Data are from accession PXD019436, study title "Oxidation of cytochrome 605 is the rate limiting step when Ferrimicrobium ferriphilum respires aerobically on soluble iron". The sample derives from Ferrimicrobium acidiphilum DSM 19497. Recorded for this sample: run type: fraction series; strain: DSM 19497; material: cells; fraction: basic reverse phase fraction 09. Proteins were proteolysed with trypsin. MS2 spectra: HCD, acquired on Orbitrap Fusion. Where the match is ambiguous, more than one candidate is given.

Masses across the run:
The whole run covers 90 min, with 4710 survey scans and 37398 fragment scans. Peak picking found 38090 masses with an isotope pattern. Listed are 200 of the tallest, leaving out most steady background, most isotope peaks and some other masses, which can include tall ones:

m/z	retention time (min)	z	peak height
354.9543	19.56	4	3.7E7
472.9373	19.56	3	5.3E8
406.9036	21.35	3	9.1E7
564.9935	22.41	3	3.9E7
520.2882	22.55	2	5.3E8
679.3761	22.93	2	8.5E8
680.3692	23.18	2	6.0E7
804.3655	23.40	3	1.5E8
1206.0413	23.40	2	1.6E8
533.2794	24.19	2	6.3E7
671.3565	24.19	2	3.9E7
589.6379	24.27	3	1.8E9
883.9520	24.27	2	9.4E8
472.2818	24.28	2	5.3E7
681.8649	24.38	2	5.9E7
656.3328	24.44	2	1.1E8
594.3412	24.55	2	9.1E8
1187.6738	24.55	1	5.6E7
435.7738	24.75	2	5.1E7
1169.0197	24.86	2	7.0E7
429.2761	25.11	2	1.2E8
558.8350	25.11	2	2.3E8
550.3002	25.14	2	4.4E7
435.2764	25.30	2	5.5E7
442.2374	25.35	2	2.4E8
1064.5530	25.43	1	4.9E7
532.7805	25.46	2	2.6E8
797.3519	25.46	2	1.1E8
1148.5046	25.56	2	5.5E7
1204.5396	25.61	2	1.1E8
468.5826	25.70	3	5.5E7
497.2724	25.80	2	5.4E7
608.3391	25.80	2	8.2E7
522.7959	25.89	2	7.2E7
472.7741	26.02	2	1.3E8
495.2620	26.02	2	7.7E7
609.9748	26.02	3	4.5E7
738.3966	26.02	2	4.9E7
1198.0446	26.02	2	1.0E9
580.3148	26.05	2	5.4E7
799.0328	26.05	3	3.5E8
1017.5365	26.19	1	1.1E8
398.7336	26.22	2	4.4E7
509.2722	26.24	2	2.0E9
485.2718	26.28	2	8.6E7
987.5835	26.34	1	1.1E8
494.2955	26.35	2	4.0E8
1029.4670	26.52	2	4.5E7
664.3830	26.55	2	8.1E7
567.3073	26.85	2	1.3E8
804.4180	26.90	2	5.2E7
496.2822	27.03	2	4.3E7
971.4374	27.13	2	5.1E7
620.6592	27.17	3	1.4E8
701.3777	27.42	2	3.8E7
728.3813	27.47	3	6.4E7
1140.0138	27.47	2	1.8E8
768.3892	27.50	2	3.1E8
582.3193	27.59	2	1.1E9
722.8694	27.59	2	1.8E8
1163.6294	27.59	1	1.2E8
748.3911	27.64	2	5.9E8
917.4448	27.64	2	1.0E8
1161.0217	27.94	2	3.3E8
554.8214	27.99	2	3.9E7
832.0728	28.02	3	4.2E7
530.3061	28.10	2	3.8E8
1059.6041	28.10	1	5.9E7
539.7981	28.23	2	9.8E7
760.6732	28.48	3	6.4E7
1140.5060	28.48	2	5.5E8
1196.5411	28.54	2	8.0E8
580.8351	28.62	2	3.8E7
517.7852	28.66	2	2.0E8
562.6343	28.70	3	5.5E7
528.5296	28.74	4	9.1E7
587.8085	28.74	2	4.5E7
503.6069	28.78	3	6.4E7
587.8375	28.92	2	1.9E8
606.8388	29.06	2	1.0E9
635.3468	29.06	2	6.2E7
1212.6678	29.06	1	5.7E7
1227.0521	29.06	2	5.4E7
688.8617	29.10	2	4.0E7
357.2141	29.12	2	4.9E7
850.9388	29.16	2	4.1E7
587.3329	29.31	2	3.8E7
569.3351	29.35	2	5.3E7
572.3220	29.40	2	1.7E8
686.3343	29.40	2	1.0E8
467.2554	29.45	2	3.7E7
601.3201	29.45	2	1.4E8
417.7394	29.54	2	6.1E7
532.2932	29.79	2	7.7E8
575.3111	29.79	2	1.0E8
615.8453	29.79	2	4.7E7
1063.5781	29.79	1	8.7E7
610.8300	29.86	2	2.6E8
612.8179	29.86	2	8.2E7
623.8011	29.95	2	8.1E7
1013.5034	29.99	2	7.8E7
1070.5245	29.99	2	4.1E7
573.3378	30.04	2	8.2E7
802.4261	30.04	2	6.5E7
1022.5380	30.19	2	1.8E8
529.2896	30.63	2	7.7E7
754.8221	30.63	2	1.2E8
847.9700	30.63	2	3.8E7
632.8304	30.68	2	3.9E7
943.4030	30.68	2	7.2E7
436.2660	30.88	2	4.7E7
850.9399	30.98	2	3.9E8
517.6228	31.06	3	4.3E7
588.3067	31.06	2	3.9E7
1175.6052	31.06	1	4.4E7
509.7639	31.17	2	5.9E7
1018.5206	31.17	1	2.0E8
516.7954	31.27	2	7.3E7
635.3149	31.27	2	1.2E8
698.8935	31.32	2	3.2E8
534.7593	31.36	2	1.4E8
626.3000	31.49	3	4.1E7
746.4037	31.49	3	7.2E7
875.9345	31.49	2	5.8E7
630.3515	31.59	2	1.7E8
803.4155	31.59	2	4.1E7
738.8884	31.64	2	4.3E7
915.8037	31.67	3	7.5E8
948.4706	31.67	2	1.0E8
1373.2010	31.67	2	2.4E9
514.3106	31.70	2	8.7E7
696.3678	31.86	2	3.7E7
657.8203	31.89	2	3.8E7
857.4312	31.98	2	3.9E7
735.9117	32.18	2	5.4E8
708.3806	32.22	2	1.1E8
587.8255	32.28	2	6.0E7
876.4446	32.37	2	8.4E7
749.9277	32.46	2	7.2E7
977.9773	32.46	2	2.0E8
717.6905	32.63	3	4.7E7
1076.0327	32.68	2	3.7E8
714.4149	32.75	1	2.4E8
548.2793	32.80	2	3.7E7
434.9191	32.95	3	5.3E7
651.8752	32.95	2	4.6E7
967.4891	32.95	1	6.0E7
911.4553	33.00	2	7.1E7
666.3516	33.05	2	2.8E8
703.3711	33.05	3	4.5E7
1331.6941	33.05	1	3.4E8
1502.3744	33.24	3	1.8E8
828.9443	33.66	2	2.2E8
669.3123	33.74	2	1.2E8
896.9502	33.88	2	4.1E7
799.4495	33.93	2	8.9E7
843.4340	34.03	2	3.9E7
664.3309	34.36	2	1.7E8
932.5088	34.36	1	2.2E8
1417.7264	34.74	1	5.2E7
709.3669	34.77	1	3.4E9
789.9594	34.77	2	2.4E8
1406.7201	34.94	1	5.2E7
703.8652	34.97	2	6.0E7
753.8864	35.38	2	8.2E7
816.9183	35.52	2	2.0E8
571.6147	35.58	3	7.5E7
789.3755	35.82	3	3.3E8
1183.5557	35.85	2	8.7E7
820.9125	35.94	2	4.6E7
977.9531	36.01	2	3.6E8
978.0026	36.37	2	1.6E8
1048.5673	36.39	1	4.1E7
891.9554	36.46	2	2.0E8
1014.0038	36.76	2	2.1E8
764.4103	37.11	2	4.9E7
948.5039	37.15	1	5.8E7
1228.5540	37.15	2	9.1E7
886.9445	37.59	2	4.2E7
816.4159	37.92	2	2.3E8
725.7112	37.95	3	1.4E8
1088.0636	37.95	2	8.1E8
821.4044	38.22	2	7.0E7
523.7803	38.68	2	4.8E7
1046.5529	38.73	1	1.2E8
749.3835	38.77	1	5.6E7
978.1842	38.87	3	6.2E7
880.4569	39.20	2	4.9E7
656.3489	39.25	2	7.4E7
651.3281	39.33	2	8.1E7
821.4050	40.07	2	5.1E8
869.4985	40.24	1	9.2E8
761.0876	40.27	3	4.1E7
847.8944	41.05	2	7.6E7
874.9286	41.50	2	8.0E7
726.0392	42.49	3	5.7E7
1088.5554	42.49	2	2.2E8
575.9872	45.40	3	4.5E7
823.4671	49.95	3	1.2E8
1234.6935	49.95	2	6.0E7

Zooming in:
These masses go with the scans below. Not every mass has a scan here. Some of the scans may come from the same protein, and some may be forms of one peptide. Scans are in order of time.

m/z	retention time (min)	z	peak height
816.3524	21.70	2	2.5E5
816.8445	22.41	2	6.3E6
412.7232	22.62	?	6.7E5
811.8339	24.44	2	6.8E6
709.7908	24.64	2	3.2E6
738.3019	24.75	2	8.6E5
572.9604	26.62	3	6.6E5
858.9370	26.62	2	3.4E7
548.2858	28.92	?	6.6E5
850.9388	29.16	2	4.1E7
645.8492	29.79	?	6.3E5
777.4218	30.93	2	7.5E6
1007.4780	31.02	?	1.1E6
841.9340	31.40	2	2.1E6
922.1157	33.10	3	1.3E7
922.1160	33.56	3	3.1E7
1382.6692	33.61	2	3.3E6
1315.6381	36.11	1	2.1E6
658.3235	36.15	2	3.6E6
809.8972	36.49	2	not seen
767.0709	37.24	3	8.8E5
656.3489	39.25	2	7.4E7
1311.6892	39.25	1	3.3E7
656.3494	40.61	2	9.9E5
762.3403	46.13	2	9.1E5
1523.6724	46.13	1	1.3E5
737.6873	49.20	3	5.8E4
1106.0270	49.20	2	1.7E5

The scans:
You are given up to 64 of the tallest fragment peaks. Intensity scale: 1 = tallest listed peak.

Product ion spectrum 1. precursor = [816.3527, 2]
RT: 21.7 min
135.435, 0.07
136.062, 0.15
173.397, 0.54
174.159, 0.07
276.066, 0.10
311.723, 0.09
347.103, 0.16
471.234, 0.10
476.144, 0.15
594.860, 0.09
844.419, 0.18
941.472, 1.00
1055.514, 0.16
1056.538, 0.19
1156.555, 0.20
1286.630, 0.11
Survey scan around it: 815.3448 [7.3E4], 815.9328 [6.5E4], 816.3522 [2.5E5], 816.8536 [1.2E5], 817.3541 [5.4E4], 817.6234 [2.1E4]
Assignments: y9 at 941.472, y11 at 1156.555, y8 at 844.419, b3 at 347.103, y10 at 1055.514, b4 at 476.144, b2 at 276.066, y9^2 at 471.234
ID: C(cam)DAETNPPASIDEGR (fairly confident, 90%)
From: Phage tail sheath protein (FEAC_28460, A0A0D8FR14)

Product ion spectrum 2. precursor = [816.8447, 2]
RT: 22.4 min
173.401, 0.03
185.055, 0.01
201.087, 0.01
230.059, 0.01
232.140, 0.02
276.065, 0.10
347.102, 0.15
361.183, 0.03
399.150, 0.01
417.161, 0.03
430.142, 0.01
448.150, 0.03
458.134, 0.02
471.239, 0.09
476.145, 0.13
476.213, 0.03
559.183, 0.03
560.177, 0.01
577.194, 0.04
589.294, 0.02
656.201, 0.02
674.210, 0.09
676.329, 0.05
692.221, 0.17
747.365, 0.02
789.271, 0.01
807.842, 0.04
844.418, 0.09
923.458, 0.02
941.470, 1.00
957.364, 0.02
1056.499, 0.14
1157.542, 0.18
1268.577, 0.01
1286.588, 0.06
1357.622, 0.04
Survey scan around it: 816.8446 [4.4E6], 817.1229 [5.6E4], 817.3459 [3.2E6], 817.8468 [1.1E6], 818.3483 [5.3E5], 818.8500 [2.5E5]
Relative to scan 1, the neutral mass is about 0.98 Da heavier. Recurring here: that scan's b2, b3, b4, y8, y9 and y9^2. Shifted by that mass: that scan's y10 to 1056.499, y11 to 1157.542.
Assignments: y9 at 941.470, y11 at 1157.542, b6 at 692.221, b3 at 347.102, y10 at 1056.499, b4 at 476.145, b2 at 276.065, y8 at 844.418, y9^2 at 471.239, b6-H2O at 674.210, y12 at 1286.588, y6 at 676.329, b5 at 577.194, y13 at 1357.622, prec-H2O^2 at 807.842, b5-H2O at 559.183, y4 at 476.213, a4 at 448.150, y3 at 361.183, internal DAET at 417.161, y9-H2O at 923.458, y7 at 747.365, y5 at 589.294, y2 at 232.140, b9 at 957.364, b4-H2O at 458.134, internal AE at 201.087, y12-H2O at 1268.577, b7 at 789.271
ID: C(cam)DAETN(deam)PPASIDEGR (confident, 99%)
From: Phage tail sheath protein (FEAC_28460, A0A0D8FR14)

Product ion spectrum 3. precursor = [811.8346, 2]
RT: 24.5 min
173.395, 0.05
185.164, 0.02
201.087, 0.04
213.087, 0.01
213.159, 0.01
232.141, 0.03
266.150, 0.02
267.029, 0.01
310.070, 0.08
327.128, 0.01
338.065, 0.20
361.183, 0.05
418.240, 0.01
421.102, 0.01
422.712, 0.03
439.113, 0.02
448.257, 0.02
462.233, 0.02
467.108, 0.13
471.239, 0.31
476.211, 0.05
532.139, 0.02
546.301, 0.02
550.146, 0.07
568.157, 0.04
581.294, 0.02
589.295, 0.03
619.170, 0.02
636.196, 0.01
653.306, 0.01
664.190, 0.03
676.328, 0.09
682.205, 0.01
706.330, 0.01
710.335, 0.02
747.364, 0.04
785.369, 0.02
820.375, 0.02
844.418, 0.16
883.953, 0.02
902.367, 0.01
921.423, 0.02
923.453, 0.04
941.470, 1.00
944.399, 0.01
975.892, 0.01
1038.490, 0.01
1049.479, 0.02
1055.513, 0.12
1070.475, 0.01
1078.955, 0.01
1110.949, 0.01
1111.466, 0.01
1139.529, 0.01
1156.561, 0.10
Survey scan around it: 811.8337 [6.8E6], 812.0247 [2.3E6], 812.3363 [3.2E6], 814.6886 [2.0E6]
Against scan 1, the neutral mass is about 9.04 Da lighter. The peaks in common include that scan's y8, y9, y9^2, y10 and y11. Moved by the same mass: scan 1's b2 to 267.029, b3 to 338.065, b4 to 467.108.
Assignments: y9 at 941.470, y9^2 at 471.239, b3 at 338.065, y8 at 844.418, b4 at 467.108, y10 at 1055.513, y11 at 1156.561, y6 at 676.328, a3 at 310.070, b5-H2O at 550.146, y3 at 361.183, y4 at 476.211, y7 at 747.364, y9-H2O at 923.453, internal AE at 201.087, b5 at 568.157, y5 at 589.295, y2 at 232.141, y8^2 at 422.712, b6-H2O at 664.190, a4 at 439.113, internal PPA at 266.150, internal PPASID at 581.294, y9-H2O^2 at 462.233, y11-NH3 at 1139.529, y10-NH3 at 1038.490, b6 at 682.205, b2 at 267.029
ID: C(triox)DAETNPPASIDEGR (fairly confident, 85%)
From: Phage tail sheath protein (FEAC_28460, A0A0D8FR14)

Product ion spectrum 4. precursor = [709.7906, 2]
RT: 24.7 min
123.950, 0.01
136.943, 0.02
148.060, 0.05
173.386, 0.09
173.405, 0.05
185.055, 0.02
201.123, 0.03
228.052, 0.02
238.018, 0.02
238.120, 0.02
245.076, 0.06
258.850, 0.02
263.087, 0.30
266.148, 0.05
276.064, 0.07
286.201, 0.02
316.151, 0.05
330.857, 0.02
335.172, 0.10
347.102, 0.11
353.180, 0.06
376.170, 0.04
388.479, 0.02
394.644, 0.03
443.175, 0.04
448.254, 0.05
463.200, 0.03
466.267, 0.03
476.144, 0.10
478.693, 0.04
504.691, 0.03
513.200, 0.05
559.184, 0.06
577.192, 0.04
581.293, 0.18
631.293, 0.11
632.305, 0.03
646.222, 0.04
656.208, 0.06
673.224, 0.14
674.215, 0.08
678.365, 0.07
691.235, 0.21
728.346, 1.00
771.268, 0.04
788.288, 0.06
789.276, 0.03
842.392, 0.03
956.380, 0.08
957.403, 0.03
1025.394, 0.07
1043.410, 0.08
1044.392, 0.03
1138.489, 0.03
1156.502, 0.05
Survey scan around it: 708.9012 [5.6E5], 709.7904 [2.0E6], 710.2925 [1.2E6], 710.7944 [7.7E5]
Relative to scan 1, the neutral mass is about 213.12 Da lighter. The peaks in common include that scan's b2, b3 and b4. Moved by the same mass: scan 1's y8 to 631.293 (y6 here), y9 to 728.346 (y7 here), y10 to 842.392 (y8 here).
Assignments: y7 at 728.346, y2 at 263.087, b6 at 691.235, internal PPASID at 581.293, b6-H2O at 673.224, y6 at 631.293, b3 at 347.102, b4 at 476.144, b6-NH3 at 674.215, b10 at 1043.410, b9 at 956.380, b10-H2O at 1025.394, b2 at 276.064, b5-H2O at 559.184, internal PPAS at 353.180, b7 at 788.288, y2-H2O at 245.076, b11 at 1156.502, y1 at 148.060, internal SID at 316.151, internal PPA at 266.148, y3 at 376.170, b7-NH3 at 771.268, b5 at 577.192, y8 at 842.392, b11-H2O at 1138.489, internal SI at 201.123, y4 at 463.200, internal PPASI at 466.267
ID: C(cam)DAETNPPASIDE (confident, 99%)
From: Phage tail sheath protein (FEAC_28460, A0A0D8FR14)

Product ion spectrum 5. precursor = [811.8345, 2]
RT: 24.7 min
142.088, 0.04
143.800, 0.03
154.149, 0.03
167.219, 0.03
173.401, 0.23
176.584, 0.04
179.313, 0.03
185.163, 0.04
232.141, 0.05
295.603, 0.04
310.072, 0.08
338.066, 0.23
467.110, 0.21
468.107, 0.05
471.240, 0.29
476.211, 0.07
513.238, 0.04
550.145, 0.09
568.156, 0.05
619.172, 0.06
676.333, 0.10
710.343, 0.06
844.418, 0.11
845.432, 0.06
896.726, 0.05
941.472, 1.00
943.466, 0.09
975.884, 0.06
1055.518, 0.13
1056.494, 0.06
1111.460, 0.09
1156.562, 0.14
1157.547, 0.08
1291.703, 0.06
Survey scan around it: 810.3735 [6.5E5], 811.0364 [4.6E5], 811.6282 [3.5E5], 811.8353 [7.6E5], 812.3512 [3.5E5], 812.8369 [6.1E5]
Same precursor as scan 3 and at about the same time. The peaks in common include that scan's y2, y4, y6, y8, y9, y9^2, y10 and y11.
Assignments: y9 at 941.472, y9^2 at 471.240, b3 at 338.066, b4 at 467.110, y11 at 1156.562, y10 at 1055.518, y8 at 844.418, y6 at 676.333, b5-H2O at 550.145, a3 at 310.072, y4 at 476.211, b5 at 568.156, y2 at 232.141
ID: C(triox)DAETNPPASIDEGR (fairly confident, 85%)
From: Phage tail sheath protein (FEAC_28460, A0A0D8FR14)

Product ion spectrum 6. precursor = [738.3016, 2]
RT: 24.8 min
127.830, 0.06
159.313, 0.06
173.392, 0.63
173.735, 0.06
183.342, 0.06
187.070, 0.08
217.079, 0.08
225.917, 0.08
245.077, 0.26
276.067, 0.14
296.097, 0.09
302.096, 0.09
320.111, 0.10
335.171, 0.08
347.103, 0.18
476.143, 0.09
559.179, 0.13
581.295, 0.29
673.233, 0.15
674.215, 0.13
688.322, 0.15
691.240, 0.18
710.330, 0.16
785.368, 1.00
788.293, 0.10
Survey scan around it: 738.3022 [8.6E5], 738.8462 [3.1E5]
Against scan 4, this peptide measures about 57.02 Da heavier. Shared peaks include scan 4's b2, b3, b4, b6 and b7. Moved by the same mass: that scan's y2 to 320.111 (y3 here), y6 to 688.322 (y7 here), y7 to 785.368 (y8 here).
Assignments: y8 at 785.368, internal PPASID at 581.295, internal DE at 245.077, b3 at 347.103, b6 at 691.240, b6-H2O at 673.233, y7 at 688.322, b2 at 276.067, b6-NH3 at 674.215, b5-H2O at 559.179, b7 at 788.293, y3 at 320.111, b4 at 476.143, y3-H2O at 302.096, y2-H2O at 187.070
ID: C(cam)DAETNPPASIDEG (fairly confident, 90%)
From: Phage tail sheath protein (FEAC_28460, A0A0D8FR14)

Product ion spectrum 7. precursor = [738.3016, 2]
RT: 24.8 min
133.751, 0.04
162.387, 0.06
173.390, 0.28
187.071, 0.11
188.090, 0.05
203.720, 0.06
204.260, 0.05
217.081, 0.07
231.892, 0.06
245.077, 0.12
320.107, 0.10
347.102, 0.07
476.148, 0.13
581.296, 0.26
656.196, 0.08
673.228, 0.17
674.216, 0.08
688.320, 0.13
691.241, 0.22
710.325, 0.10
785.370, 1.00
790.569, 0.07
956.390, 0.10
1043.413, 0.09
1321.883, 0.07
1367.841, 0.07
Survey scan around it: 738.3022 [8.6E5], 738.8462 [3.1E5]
Same precursor as scan 6 and at about the same time. The peaks in common include scan 6's b3, b4, b6, y3, y7 and y8.
Assignments: y8 at 785.370, internal PPASID at 581.296, b6 at 691.241, b6-H2O at 673.228, b4 at 476.148, y7 at 688.320, internal DE at 245.077, y2-H2O at 187.071, y3 at 320.107, b9 at 956.390, b10 at 1043.413, b6-NH3 at 674.216, b3 at 347.102, internal DE-CO at 217.081
ID: C(cam)DAETNPPASIDEG (confident, 99%)
From: Phage tail sheath protein (FEAC_28460, A0A0D8FR14)

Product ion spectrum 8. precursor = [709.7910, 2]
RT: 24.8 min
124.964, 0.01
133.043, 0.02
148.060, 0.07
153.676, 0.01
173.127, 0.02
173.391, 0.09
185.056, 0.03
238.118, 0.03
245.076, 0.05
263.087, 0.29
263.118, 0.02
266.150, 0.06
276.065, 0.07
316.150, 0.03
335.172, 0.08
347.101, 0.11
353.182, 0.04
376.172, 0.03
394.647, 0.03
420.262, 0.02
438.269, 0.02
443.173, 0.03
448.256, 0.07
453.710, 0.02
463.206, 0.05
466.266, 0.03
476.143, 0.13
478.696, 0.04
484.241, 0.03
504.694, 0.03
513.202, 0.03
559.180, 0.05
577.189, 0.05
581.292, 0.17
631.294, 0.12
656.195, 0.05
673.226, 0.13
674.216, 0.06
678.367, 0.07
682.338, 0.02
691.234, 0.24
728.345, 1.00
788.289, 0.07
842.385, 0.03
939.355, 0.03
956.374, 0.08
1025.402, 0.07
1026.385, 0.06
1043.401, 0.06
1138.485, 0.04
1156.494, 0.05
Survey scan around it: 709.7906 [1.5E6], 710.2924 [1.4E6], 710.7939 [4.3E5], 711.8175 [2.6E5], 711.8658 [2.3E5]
Same precursor as scan 4 and at about the same time. The peaks in common include that scan's b11, y1, y2, y3, y4, y6, y7 and y8.
Assignments: y7 at 728.345, y2 at 263.087, b6 at 691.234, internal PPASID at 581.292, b6-H2O at 673.226, b4 at 476.143, y6 at 631.294, b3 at 347.101, b9 at 956.374, y1 at 148.060, b10-H2O at 1025.402, b7 at 788.289, b2 at 276.065, b6-NH3 at 674.216, b10 at 1043.401, b10-NH3 at 1026.385, internal PPA at 266.150, y2-H2O at 245.076, b5-H2O at 559.180, y4 at 463.206, b5 at 577.189, b11 at 1156.494, b11-H2O at 1138.485, internal PPAS at 353.182, y8 at 842.385, y3 at 376.172, b9-NH3 at 939.355, internal SID at 316.150, internal PPASI at 466.266, internal PASID at 484.241, a1 at 133.043
ID: C(cam)DAETNPPASIDE (confident, 99%)
From: Phage tail sheath protein (FEAC_28460, A0A0D8FR14)

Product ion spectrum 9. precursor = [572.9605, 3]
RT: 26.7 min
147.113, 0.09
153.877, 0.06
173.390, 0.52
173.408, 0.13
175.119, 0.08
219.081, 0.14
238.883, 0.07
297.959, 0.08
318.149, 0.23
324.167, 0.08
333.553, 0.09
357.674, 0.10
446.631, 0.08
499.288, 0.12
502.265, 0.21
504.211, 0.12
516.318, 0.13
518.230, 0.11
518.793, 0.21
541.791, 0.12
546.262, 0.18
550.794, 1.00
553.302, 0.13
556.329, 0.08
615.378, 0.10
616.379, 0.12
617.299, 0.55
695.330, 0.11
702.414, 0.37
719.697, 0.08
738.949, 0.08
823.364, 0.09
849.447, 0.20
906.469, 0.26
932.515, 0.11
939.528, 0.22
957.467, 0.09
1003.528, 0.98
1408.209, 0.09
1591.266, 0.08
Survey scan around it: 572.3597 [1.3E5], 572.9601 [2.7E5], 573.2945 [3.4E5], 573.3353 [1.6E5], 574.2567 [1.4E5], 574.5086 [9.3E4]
Assignments: y10^2 at 550.794, y9 at 1003.528, b6 at 617.299, y6 at 702.414, y8 at 906.469, b3 at 318.149, y9-CH4SO at 939.528, y10-CH4SO^2 at 518.793, y9^2 at 502.265, y7 at 849.447, b5 at 546.262, b2 at 219.081, b6-CH4SO at 553.302, y4 at 516.318, y10-H2O^2 at 541.791, y4-NH3 at 499.288, y5 at 615.378, y1 at 147.113
ID: M(ox)AVLDAPPGM(ox)SVQQIK (confident, 99%)
From: Phage tail sheath protein (FEAC_28460, A0A0D8FR14)

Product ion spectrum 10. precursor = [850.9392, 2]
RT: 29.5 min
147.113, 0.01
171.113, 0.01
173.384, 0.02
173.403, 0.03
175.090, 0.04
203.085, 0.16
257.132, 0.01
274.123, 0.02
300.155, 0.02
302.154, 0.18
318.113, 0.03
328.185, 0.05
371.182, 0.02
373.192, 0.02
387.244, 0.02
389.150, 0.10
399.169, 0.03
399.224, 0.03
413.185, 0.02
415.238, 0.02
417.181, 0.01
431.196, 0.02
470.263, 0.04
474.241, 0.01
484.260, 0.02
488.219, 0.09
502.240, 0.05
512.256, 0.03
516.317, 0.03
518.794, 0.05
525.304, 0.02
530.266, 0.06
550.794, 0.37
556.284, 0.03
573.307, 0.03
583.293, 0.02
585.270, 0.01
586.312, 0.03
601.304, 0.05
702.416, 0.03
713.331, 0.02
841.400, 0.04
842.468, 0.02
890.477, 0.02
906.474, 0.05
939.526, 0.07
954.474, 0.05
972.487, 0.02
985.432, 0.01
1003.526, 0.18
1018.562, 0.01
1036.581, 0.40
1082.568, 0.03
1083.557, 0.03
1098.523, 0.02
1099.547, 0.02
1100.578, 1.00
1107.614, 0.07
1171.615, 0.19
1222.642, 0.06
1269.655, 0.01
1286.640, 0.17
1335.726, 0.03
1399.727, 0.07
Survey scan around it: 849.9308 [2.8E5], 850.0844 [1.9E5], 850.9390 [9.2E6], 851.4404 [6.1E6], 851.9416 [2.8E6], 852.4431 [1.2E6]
Against scan 9, this peptide measures about 16.00 Da lighter. Recurring here: that scan's y1, y4, y6, y8, y9 and y10^2. Moved by the same mass: that scan's b2 to 203.085, b3 to 302.154, b5 to 530.266, b6 to 601.304.
Assignments: y10 at 1100.578, y10-CH4SO at 1036.581, y10^2 at 550.794, y11 at 1171.615, y9 at 1003.526, b3 at 302.154, y12 at 1286.640, b2 at 203.085, internal PGM(ox)S at 389.150, internal PGM(ox)SV at 488.219, y9-CH4SO at 939.526, y13 at 1399.727, y11-CH4SO at 1107.614, y12-CH4SO at 1222.642, b5 at 530.266, y10-CH4SO^2 at 518.794, y8 at 906.474, b6 at 601.304, internal VLD at 328.185, a2 at 175.090, b5-H2O at 512.256, internal AVLD at 399.224, y11^2 at 586.312, y10-H2O at 1082.568, y6 at 702.416, internal PPGM(ox) at 399.169, y10-NH3 at 1083.557, a6 at 573.307, y4 at 516.317, y13-CH4SO at 1335.726, internal LDA at 300.155, b4 at 415.238, a4 at 387.244, b6-H2O at 583.293, y1 at 147.113, internal AV at 171.113, internal PPGM(ox)SV at 585.270
ID: MAVLDAPPGM(ox)SVQQIK (confident, 99%)
From: Phage tail sheath protein (FEAC_28460, A0A0D8FR14)

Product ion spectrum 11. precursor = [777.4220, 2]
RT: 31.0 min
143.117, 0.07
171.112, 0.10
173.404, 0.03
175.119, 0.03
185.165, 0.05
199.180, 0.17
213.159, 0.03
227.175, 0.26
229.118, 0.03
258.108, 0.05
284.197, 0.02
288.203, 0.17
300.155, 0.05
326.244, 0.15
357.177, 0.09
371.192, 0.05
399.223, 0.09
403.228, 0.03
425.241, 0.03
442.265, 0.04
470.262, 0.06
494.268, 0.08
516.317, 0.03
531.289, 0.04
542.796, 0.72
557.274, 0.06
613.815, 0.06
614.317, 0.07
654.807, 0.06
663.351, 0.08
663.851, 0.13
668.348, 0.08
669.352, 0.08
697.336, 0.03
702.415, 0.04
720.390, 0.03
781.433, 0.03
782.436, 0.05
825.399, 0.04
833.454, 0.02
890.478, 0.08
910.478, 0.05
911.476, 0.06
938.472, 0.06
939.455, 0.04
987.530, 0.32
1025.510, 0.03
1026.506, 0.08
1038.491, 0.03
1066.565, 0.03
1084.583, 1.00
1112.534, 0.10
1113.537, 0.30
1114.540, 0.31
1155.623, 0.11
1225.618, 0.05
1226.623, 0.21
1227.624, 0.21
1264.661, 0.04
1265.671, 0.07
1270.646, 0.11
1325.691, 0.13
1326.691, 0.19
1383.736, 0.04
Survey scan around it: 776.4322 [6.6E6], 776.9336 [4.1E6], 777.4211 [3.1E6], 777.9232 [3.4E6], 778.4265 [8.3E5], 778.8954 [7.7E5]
Assignments: y10 at 1084.583, y10^2 at 542.796, y9 at 987.530, y11 at 1155.623, y12 at 1270.646, b2 at 171.112, b4 at 399.223, y9^2 at 494.268, y8 at 890.478, a2 at 143.117, b5 at 470.262, internal VL-CO at 185.165, internal LDA at 300.155, a5 at 442.265, y13 at 1383.736, b10 at 939.455, y6 at 702.415, internal LD at 229.118, y10-H2O at 1066.565, internal VL at 213.159, y4 at 516.317, b3 at 284.197, y7 at 833.454
ID: AVLDAPPGMSVQQIK (confident, 99%)
From: Phage tail sheath protein (FEAC_28460, A0A0D8FR14)

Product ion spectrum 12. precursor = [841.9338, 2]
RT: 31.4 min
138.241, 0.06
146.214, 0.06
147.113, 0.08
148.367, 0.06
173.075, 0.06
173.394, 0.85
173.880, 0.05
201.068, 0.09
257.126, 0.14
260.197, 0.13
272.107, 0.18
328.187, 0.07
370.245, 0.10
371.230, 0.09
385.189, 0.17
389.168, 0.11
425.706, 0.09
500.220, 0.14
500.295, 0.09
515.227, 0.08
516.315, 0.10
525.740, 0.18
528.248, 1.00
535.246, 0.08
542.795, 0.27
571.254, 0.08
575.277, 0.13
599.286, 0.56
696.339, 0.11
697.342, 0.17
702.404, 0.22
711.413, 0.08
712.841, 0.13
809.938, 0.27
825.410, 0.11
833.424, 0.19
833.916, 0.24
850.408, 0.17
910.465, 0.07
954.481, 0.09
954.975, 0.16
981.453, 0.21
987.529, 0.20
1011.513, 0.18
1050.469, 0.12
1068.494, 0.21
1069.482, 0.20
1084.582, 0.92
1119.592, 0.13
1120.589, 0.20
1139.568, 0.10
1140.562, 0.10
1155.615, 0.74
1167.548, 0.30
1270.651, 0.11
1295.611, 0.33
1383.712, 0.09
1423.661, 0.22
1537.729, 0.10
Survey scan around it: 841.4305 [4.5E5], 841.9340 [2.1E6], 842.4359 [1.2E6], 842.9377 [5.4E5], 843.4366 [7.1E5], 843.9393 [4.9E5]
Assignments: no assignments
ID: not identified

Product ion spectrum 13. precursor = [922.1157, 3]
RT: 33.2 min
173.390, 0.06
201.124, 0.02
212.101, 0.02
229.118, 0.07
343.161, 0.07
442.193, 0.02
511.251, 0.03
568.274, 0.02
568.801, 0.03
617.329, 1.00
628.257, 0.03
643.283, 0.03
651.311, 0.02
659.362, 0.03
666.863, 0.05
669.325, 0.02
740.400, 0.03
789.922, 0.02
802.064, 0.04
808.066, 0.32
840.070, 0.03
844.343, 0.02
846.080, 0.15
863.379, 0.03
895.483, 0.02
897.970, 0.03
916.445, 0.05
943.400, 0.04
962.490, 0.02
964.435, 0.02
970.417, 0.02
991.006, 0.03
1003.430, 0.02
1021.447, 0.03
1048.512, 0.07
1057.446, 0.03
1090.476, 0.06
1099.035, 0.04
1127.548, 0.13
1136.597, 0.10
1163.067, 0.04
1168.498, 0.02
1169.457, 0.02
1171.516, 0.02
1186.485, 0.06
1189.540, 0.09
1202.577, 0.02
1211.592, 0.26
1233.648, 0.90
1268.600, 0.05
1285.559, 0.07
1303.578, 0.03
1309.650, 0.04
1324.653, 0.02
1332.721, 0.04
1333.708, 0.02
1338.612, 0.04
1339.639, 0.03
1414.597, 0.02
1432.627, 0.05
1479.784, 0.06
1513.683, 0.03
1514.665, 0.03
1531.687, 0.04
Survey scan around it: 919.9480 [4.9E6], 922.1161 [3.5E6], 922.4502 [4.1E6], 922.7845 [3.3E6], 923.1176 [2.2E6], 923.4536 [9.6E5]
Assignments: y12^2 at 617.329, y12 at 1233.648, y24^3 at 808.066, y24^2 at 1211.592, y25^3 at 846.080, y22^2 at 1127.548, y11 at 1136.597, b3 at 343.161, y20^2 at 1048.512, b2 at 229.118, b13 at 1285.559, y14 at 1479.784, b12 at 1186.485, y25^2 at 1268.600, y13^2 at 666.863, b14 at 1432.627, prec-NH3^3 at 916.445, b15 at 1531.687, y13 at 1332.721, y21^2 at 1099.035, y23^2 at 1163.067, y11^2 at 568.801, y19^2 at 991.006, b15-NH3 at 1514.665, b15-H2O at 1513.683, b11 at 1057.446, b5 at 511.251, y6 at 659.362, y17^2 at 897.970, y14^2 at 740.400, a2 at 201.124, y18^2 at 962.490, b14-H2O at 1414.597, b7 at 669.325, y8 at 895.483, b6 at 568.274, b10 at 970.417, internal PAGTN(deam) at 442.193, y24-H2O^2 at 1202.577, internal NP at 212.101, b12-NH3 at 1169.457, y15^2 at 789.922, b7-H2O at 651.311
ID: VENPAGTN(deam)GQ(deam)SEVFVPPSGHVAGVWAR (confident, 99%)
From: Phage tail sheath protein (FEAC_28460, A0A0D8FR14)

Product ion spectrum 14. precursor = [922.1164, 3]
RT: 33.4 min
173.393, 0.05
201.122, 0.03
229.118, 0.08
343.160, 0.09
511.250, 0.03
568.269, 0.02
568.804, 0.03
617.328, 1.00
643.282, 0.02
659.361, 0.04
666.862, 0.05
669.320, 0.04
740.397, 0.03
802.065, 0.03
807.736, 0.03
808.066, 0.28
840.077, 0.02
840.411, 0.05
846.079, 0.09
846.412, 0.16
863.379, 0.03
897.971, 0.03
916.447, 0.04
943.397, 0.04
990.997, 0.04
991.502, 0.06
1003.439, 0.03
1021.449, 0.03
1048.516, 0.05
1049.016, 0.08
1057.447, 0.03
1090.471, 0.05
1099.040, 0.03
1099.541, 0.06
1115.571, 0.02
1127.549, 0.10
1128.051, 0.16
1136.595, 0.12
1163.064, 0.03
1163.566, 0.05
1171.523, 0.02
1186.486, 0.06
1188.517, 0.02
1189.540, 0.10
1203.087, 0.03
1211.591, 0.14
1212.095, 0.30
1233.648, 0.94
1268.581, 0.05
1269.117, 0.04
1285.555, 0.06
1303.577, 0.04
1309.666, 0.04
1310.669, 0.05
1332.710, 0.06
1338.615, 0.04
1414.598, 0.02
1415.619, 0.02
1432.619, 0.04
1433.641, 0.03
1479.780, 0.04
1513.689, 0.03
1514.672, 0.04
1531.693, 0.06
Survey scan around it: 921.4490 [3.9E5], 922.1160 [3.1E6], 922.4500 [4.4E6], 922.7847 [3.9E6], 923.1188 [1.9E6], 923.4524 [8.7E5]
Same precursor as scan 13 and at about the same time. Shared peaks include scan 13's y19^2, y20^2, y21^2, y22^2, y23^2, y24^2, y24^3 and y25^3.
Assignments: y12^2 at 617.328, y12 at 1233.648, y24^2 isotope at 1212.095, y24^3 at 808.066, y25^3 isotope at 846.412, y22^2 isotope at 1128.051, y24^2 at 1211.591, y11 at 1136.595, y22^2 at 1127.549, y25^3 at 846.079, b3 at 343.160, b2 at 229.118, y20^2 isotope at 1049.016, b13 at 1285.555, y21^2 isotope at 1099.541, b12 at 1186.486, b15 at 1531.693, y13 at 1332.710, y19^2 isotope at 991.502, y20^2 at 1048.516, y23^2 isotope at 1163.566, y13^2 at 666.862, y14 at 1479.780, b14 at 1432.619, b7 at 669.320, y6 at 659.361, y19^2 at 990.997, prec-NH3^3 at 916.447, b15-NH3 at 1514.672, y21^2 at 1099.040, b11 at 1057.447, b15-H2O at 1513.689, y23^2 at 1163.064, a2 at 201.122, y17^2 at 897.971, b5 at 511.250, y24-NH3^2 at 1203.087, y14^2 at 740.397, y11^2 at 568.804, b6 at 568.269, b14-H2O at 1414.598
ID: VENPAGTN(deam)GQ(deam)SEVFVPPSGHVAGVWAR (confident, 98%)
From: Phage tail sheath protein (FEAC_28460, A0A0D8FR14)

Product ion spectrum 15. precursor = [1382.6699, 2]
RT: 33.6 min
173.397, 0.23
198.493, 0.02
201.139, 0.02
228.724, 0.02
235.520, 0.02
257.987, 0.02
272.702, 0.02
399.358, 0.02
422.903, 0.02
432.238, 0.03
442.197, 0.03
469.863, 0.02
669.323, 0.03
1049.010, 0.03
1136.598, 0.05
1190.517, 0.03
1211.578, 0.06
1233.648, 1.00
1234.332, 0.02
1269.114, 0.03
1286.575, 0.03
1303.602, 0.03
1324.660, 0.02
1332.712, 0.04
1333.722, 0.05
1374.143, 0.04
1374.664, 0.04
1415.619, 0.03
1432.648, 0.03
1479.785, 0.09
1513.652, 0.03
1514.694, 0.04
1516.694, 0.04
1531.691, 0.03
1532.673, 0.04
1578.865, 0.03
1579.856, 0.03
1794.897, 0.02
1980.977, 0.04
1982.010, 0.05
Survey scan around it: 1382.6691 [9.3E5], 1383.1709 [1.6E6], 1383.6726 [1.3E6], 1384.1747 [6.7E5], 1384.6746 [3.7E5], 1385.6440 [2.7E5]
The same neutral mass as scan 13, at another charge and at about the same time. Shared peaks include scan 13's b7, b14, b15, y11, y12, y13, y14 and y24^2.
Assignments: y12 at 1233.648, y14 at 1479.785, y24^2 at 1211.578, y13 isotope at 1333.722, y11 at 1136.598, y13 at 1332.712, b15-NH3 at 1514.694, y19 at 1980.977, prec-NH3^2 at 1374.143, b15 at 1531.691, y15 isotope at 1579.856, b15-H2O at 1513.652, b7 at 669.323, y3 at 432.238, b14 at 1432.648, y15 at 1578.865, b14-NH3 at 1415.619, y17 at 1794.897
ID: VENPAGTN(deam)GQ(deam)SEVFVPPSGHVAGVWAR (fairly confident, 85%)
From: Phage tail sheath protein (FEAC_28460, A0A0D8FR14)

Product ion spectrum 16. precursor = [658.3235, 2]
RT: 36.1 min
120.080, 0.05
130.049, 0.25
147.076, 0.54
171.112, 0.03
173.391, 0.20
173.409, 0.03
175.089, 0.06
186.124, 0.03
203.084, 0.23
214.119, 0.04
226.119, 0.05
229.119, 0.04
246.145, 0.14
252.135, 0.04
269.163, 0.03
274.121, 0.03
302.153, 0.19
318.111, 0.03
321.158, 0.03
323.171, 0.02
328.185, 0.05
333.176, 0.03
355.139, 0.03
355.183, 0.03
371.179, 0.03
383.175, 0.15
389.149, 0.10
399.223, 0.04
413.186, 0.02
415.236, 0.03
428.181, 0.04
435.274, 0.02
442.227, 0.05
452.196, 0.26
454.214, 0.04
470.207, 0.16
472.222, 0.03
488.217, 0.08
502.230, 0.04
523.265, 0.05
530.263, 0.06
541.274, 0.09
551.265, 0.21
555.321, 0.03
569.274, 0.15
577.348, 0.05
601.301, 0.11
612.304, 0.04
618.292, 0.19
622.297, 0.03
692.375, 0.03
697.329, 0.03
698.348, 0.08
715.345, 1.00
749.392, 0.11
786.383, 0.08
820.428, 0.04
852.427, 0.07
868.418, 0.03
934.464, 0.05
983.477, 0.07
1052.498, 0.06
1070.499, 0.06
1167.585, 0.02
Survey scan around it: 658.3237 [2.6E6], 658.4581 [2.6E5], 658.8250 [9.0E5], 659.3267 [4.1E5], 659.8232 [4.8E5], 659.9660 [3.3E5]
Relative to scan 10, the neutral mass is about 385.23 Da lighter. The peaks in common include that scan's b2, b3, b4, b5 and b6. Moved by the same mass: scan 10's y9 to 618.292 (y6 here), y10 to 715.345 (y7 here), y11 to 786.383 (y8 here).
Assignments: y7 at 715.345, y1 at 147.076, y1-NH3 at 130.049, b2 at 203.084, b3 at 302.153, y6 at 618.292, internal PPGMS at 470.207, internal PPGMSV at 569.274, internal PPGM at 383.175, y2 at 246.145, b6 at 601.301, y8 at 786.383, b7 at 698.348, b9 at 852.427, a2 at 175.089, b5 at 530.263, b11-H2O at 1052.498, b11 at 1070.499, internal VLD at 328.185, internal PPG at 252.135, internal AVLD at 399.223, y2-NH3 at 229.119, y7-H2O at 697.329, y3 at 333.176, b4 at 415.236, internal PGMSV at 472.222, internal AV at 171.112, internal APPG at 323.171
ID: MAVLDAPPGMSVQ (confident, 99%)
From: Phage tail sheath protein (FEAC_28460, A0A0D8FR14)

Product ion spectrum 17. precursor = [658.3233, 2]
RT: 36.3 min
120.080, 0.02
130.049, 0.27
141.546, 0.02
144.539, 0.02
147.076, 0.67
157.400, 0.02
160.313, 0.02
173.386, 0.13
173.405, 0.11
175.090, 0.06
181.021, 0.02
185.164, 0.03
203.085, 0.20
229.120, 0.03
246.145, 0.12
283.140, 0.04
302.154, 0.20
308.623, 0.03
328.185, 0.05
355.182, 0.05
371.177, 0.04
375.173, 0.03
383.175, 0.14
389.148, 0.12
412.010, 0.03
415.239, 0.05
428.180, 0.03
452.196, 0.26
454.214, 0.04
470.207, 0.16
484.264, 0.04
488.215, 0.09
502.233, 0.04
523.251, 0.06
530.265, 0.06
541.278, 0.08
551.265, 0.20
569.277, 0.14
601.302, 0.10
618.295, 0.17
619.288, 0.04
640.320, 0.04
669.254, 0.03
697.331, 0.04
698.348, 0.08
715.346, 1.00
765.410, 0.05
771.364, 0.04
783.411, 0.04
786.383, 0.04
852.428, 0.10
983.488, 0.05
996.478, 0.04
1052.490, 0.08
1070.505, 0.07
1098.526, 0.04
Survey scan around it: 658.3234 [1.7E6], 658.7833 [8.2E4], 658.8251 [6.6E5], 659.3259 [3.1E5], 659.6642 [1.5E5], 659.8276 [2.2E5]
The same precursor as scan 16 and at about the same time. Recurring here: that scan's b7, b9, b11, y1, y2, y6, y7 and y8.
Assignments: y7 at 715.346, y1 at 147.076, y1-NH3 at 130.049, b3 at 302.154, b2 at 203.085, y6 at 618.295, internal PPGMS at 470.207, internal PPGM at 383.175, internal PPGMSV at 569.277, y2 at 246.145, b9 at 852.428, b6 at 601.302, b7 at 698.348, b11-H2O at 1052.490, b11 at 1070.505, a2 at 175.090, b5 at 530.265, b4 at 415.239, internal VLD at 328.185, y8 at 786.383, y7-H2O at 697.331, y10-H2O at 996.478, y2-NH3 at 229.120
ID: MAVLDAPPGMSVQ (confident, 99%)
From: Phage tail sheath protein (FEAC_28460, A0A0D8FR14)

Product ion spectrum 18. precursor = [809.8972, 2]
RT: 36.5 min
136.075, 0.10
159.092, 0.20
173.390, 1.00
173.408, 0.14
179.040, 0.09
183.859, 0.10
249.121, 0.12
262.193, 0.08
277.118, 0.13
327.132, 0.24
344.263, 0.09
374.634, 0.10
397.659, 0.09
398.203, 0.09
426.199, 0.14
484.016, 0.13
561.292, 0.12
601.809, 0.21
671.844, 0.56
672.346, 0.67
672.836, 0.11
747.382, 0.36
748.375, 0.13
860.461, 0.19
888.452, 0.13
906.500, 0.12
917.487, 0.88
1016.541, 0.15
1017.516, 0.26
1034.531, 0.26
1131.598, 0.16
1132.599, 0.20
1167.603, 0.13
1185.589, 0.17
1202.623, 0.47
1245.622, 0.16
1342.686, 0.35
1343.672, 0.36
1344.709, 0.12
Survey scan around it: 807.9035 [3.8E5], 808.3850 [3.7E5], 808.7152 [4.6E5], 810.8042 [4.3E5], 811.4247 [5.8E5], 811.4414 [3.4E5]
Assignments: y8 at 917.487, y12^2 isotope at 672.346, y12^2 at 671.844, y6 at 747.382, y12 at 1342.686, internal PND at 327.132, y10 isotope at 1132.599, immonium W at 159.092, y7 at 860.461, y10 at 1131.598, y11 at 1245.622, y9 at 1016.541, internal PNDV at 426.199, b2 at 277.118, a2 at 249.121, y5 at 561.292
ID: FEPNDVGLWEGVTR (confident, 99%)
From: Phage tail sheath protein (FEAC_28460, A0A0D8FR14)

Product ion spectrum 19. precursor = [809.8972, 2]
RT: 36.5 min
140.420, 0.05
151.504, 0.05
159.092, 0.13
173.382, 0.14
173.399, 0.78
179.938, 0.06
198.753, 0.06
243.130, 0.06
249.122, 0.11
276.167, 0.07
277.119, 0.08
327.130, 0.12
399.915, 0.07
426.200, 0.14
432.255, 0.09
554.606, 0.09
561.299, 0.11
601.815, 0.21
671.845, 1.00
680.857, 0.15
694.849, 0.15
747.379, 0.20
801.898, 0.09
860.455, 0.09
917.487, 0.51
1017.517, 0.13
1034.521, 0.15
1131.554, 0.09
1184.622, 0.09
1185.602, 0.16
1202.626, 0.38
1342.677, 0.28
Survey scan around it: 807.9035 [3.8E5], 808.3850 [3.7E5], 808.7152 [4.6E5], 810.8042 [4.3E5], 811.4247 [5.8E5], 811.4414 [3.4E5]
Same precursor as scan 18 and at about the same time. The peaks in common include scan 18's b2, y5, y6, y7, y8, y12 and y12^2.
Assignments: y12^2 at 671.845, y8 at 917.487, y12 at 1342.677, y6 at 747.379, internal PNDV at 426.200, immonium W at 159.092, internal PND at 327.130, y5 at 561.299, a2 at 249.122, y7 at 860.455, y4 at 432.255, b2 at 277.119, y2 at 276.167
ID: FEPNDVGLWEGVTR (confident, 99%)
From: Phage tail sheath protein (FEAC_28460, A0A0D8FR14)

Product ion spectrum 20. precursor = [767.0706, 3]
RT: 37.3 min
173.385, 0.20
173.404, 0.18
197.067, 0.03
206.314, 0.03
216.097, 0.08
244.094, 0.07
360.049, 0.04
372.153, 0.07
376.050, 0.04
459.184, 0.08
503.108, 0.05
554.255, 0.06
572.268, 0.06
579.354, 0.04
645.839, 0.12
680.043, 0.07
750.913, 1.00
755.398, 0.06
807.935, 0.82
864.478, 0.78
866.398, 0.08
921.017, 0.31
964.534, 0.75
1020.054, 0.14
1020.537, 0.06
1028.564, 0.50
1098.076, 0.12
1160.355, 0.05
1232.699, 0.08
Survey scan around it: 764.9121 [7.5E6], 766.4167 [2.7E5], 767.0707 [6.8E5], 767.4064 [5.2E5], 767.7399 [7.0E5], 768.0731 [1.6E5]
Assignments: y13^2 at 750.913, y14^2 at 807.935, y15^2 at 864.478, y17^2 at 964.534, y18^2 at 1028.564, y16^2 at 921.017, y18-NH3^2 at 1020.054, y11^2 at 645.839, a2 at 216.097, b4 at 459.184, b2 at 244.094, b3 at 372.153, b5-H2O at 554.255, b5 at 572.268
ID: NEQSLLNPIGINC(cam)IRPFGTR (fairly confident, 90%)
From: Phage tail sheath protein (FEAC_28460, A0A0D8FR14)

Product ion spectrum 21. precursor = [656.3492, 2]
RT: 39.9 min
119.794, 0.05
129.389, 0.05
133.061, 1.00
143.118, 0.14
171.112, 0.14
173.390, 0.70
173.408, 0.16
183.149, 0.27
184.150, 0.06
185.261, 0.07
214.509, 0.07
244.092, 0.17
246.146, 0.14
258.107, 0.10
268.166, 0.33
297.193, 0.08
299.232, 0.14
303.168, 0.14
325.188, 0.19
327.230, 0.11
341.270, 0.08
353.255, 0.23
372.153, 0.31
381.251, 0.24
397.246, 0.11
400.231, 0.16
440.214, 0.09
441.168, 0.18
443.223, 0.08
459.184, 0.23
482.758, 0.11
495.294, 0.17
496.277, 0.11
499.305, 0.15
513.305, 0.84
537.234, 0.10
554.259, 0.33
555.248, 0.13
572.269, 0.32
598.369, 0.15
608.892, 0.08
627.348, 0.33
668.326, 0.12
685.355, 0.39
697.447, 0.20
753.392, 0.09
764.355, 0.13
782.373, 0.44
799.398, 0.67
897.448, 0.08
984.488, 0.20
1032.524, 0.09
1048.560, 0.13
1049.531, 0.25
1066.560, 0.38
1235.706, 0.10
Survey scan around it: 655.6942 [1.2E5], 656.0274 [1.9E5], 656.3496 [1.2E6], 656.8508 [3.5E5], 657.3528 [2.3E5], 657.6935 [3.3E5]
Compared with scan 20, the neutral mass is about 987.51 Da lighter. The peaks in common include scan 20's b2, b3, b4 and b5.
Assignments: y1 at 133.061, y5 at 513.305, b7 at 799.398, b7-NH3 at 782.373, b6 at 685.355, b10 at 1066.560, y6 at 627.348, internal PIG at 268.166, b5-H2O at 554.259, b5 at 572.269, b3 at 372.153, b10-NH3 at 1049.531, internal PIGI at 381.251, b4 at 459.184, internal LNP at 325.188, b4-H2O at 441.168, b2 at 244.092, internal IG at 171.112, internal IG-CO at 143.118, y3 at 303.168, y2 at 246.146, b5-NH3 at 555.248, b6-NH3 at 668.326, y5-NH3 at 496.277, internal EQ at 258.107
ID: NEQSLLNPIGIN (confident, 99%)
From: Phage tail sheath protein (FEAC_28460, A0A0D8FR14)

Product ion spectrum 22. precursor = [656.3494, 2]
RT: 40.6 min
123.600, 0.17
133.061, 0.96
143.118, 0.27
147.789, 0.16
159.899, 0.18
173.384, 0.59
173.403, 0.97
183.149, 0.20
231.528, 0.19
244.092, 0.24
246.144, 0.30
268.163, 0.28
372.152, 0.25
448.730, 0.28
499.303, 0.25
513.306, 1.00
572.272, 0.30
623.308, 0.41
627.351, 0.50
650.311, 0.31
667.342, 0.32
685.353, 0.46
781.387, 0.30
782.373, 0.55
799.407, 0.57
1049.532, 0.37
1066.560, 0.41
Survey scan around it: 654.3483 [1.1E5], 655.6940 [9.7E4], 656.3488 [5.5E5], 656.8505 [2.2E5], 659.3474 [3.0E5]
The same precursor as scan 21. Shared peaks include that scan's b5, b6, b7, b10, y1, y2, y5 and y6.
Assignments: y5 at 513.306, y1 at 133.061, b7 at 799.407, b7-NH3 at 782.373, y6 at 627.351, b6 at 685.353, b10 at 1066.560, b10-NH3 at 1049.532, b6-H2O at 667.342, b5 at 572.272, y2 at 246.144, b7-H2O at 781.387, b3 at 372.152, b2 at 244.092
ID: NEQSLLNPIGIN (confident, 99%)
From: Phage tail sheath protein (FEAC_28460, A0A0D8FR14)

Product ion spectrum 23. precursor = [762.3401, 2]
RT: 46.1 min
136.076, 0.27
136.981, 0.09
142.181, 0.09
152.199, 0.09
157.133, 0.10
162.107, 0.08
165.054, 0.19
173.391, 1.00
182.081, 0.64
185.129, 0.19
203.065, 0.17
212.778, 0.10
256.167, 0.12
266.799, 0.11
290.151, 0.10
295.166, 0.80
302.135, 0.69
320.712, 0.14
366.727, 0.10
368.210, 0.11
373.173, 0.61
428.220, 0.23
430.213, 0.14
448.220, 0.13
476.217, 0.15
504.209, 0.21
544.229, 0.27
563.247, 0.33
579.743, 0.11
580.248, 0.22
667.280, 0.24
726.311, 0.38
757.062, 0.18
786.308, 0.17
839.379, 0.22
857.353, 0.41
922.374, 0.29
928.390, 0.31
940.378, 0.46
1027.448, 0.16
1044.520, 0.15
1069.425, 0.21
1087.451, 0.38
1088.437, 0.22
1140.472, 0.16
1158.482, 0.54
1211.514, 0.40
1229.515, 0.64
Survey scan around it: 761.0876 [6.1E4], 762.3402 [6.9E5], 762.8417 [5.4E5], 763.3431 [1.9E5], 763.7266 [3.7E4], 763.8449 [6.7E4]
Assignments: y2 at 295.166, b3 at 302.135, b12 at 1229.515, y1 at 182.081, b4 at 373.173, b11 at 1158.482, b9 at 940.378, b12-H2O at 1211.514, b10 at 1087.451, b9-H2O at 922.374, immonium Y at 136.076, b6 at 667.280, b5 at 504.209, b10-H2O at 1069.425, internal AL at 185.129, b2 at 203.065, b11-H2O at 1140.472, a5 at 476.217, internal AAL at 256.167, internal AFA at 290.151, internal AL-CO at 157.133
ID: SDVAMYDSAFAALY (confident, 99%)
From: Phage tail sheath protein (FEAC_28460, A0A0D8FR14)

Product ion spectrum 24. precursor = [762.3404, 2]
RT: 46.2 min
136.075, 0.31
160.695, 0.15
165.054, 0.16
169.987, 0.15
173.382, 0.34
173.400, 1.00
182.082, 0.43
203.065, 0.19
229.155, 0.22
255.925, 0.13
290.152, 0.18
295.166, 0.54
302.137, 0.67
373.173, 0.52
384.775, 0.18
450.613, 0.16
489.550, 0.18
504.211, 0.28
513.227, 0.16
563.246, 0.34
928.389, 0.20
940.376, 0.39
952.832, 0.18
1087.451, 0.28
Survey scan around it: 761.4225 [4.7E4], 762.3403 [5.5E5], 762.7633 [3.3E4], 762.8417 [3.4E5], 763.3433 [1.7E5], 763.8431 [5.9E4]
Same precursor as scan 23 and at about the same time. The peaks in common include scan 23's b2, b3, b4, b5, b9, b10, y1 and y2.
Assignments: b3 at 302.137, y2 at 295.166, b4 at 373.173, y1 at 182.082, b9 at 940.376, immonium Y at 136.075, b10 at 1087.451, b5 at 504.211, b2 at 203.065, internal AFA at 290.152
ID: SDVAMYDSAFAALY (confident, 99%)
From: Phage tail sheath protein (FEAC_28460, A0A0D8FR14)

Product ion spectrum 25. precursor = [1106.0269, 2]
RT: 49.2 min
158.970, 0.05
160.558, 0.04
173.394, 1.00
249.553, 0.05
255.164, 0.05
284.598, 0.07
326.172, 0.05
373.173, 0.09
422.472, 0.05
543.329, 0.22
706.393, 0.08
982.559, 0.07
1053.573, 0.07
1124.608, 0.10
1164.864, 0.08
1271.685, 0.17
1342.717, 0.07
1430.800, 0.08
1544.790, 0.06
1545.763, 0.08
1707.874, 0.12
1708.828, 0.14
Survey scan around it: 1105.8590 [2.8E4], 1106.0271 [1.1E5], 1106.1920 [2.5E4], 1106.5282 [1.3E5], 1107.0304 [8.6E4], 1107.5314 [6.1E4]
Assignments: y4 at 543.329, y10 at 1271.685, y14 at 1707.874, y9 at 1124.608, b4 at 373.173, y5 at 706.393, y7 at 982.559, y8 at 1053.573, y11 at 1342.717, y13 at 1544.790
ID: SDVAMYDSAFAALYYPWIK (confident, 99%)
From: Phage tail sheath protein (FEAC_28460, A0A0D8FR14)

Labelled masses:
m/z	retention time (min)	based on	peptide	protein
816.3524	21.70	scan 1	C(cam)DAETNPPASIDEGR	Phage tail sheath protein (A0A0D8FR14)
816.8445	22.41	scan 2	C(cam)DAETN(deam)PPASIDEGR	Phage tail sheath protein (A0A0D8FR14)
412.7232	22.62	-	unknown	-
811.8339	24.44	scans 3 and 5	C(triox)DAETNPPASIDEGR	Phage tail sheath protein (A0A0D8FR14)
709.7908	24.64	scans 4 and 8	C(cam)DAETNPPASIDE	Phage tail sheath protein (A0A0D8FR14)
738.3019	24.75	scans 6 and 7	C(cam)DAETNPPASIDEG	Phage tail sheath protein (A0A0D8FR14)
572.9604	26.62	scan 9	M(ox)AVLDAPPGM(ox)SVQQIK	Phage tail sheath protein (A0A0D8FR14)
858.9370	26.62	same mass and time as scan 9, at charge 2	M(ox)AVLDAPPGM(ox)SVQQIK	Phage tail sheath protein (A0A0D8FR14)
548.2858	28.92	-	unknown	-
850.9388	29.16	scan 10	MAVLDAPPGM(ox)SVQQIK	Phage tail sheath protein (A0A0D8FR14)
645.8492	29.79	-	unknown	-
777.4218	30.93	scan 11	AVLDAPPGMSVQQIK	Phage tail sheath protein (A0A0D8FR14)
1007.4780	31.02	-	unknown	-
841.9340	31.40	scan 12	unknown	-
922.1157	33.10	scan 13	VENPAGTN(deam)GQ(deam)SEVFVPPSGHVAGVWAR	Phage tail sheath protein (A0A0D8FR14)
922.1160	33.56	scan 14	VENPAGTN(deam)GQ(deam)SEVFVPPSGHVAGVWAR	Phage tail sheath protein (A0A0D8FR14)
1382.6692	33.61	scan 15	VENPAGTN(deam)GQ(deam)SEVFVPPSGHVAGVWAR	Phage tail sheath protein (A0A0D8FR14)
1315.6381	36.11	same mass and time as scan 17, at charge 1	MAVLDAPPGMSVQ	Phage tail sheath protein (A0A0D8FR14)
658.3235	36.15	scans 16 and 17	MAVLDAPPGMSVQ	Phage tail sheath protein (A0A0D8FR14)
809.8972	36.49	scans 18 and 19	FEPNDVGLWEGVTR	Phage tail sheath protein (A0A0D8FR14)
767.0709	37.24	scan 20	NEQSLLNPIGINC(cam)IRPFGTR	Phage tail sheath protein (A0A0D8FR14)
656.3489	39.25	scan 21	NEQSLLNPIGIN	Phage tail sheath protein (A0A0D8FR14)
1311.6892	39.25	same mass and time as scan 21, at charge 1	NEQSLLNPIGIN	Phage tail sheath protein (A0A0D8FR14)
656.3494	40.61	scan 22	NEQSLLNPIGIN	Phage tail sheath protein (A0A0D8FR14)
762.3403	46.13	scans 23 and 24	SDVAMYDSAFAALY	Phage tail sheath protein (A0A0D8FR14)
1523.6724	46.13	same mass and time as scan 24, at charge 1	SDVAMYDSAFAALY	Phage tail sheath protein (A0A0D8FR14)
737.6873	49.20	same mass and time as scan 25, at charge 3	SDVAMYDSAFAALYYPWIK	Phage tail sheath protein (A0A0D8FR14)
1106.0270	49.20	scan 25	SDVAMYDSAFAALYYPWIK	Phage tail sheath protein (A0A0D8FR14)

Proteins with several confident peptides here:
- Scans 1, 2, 3, 4, 5, 6, 7, 8, 9, 10, 11, 13, 14, 15, 16, 17, 18, 19, 20, 21, 22, 23, 24 and 25: 12 peptides of Phage tail sheath protein (FEAC_28460, A0A0D8FR14). These scans cover residues 285-300, 304-349, 378-397, 438-451 and 479-493 of its 521 residues.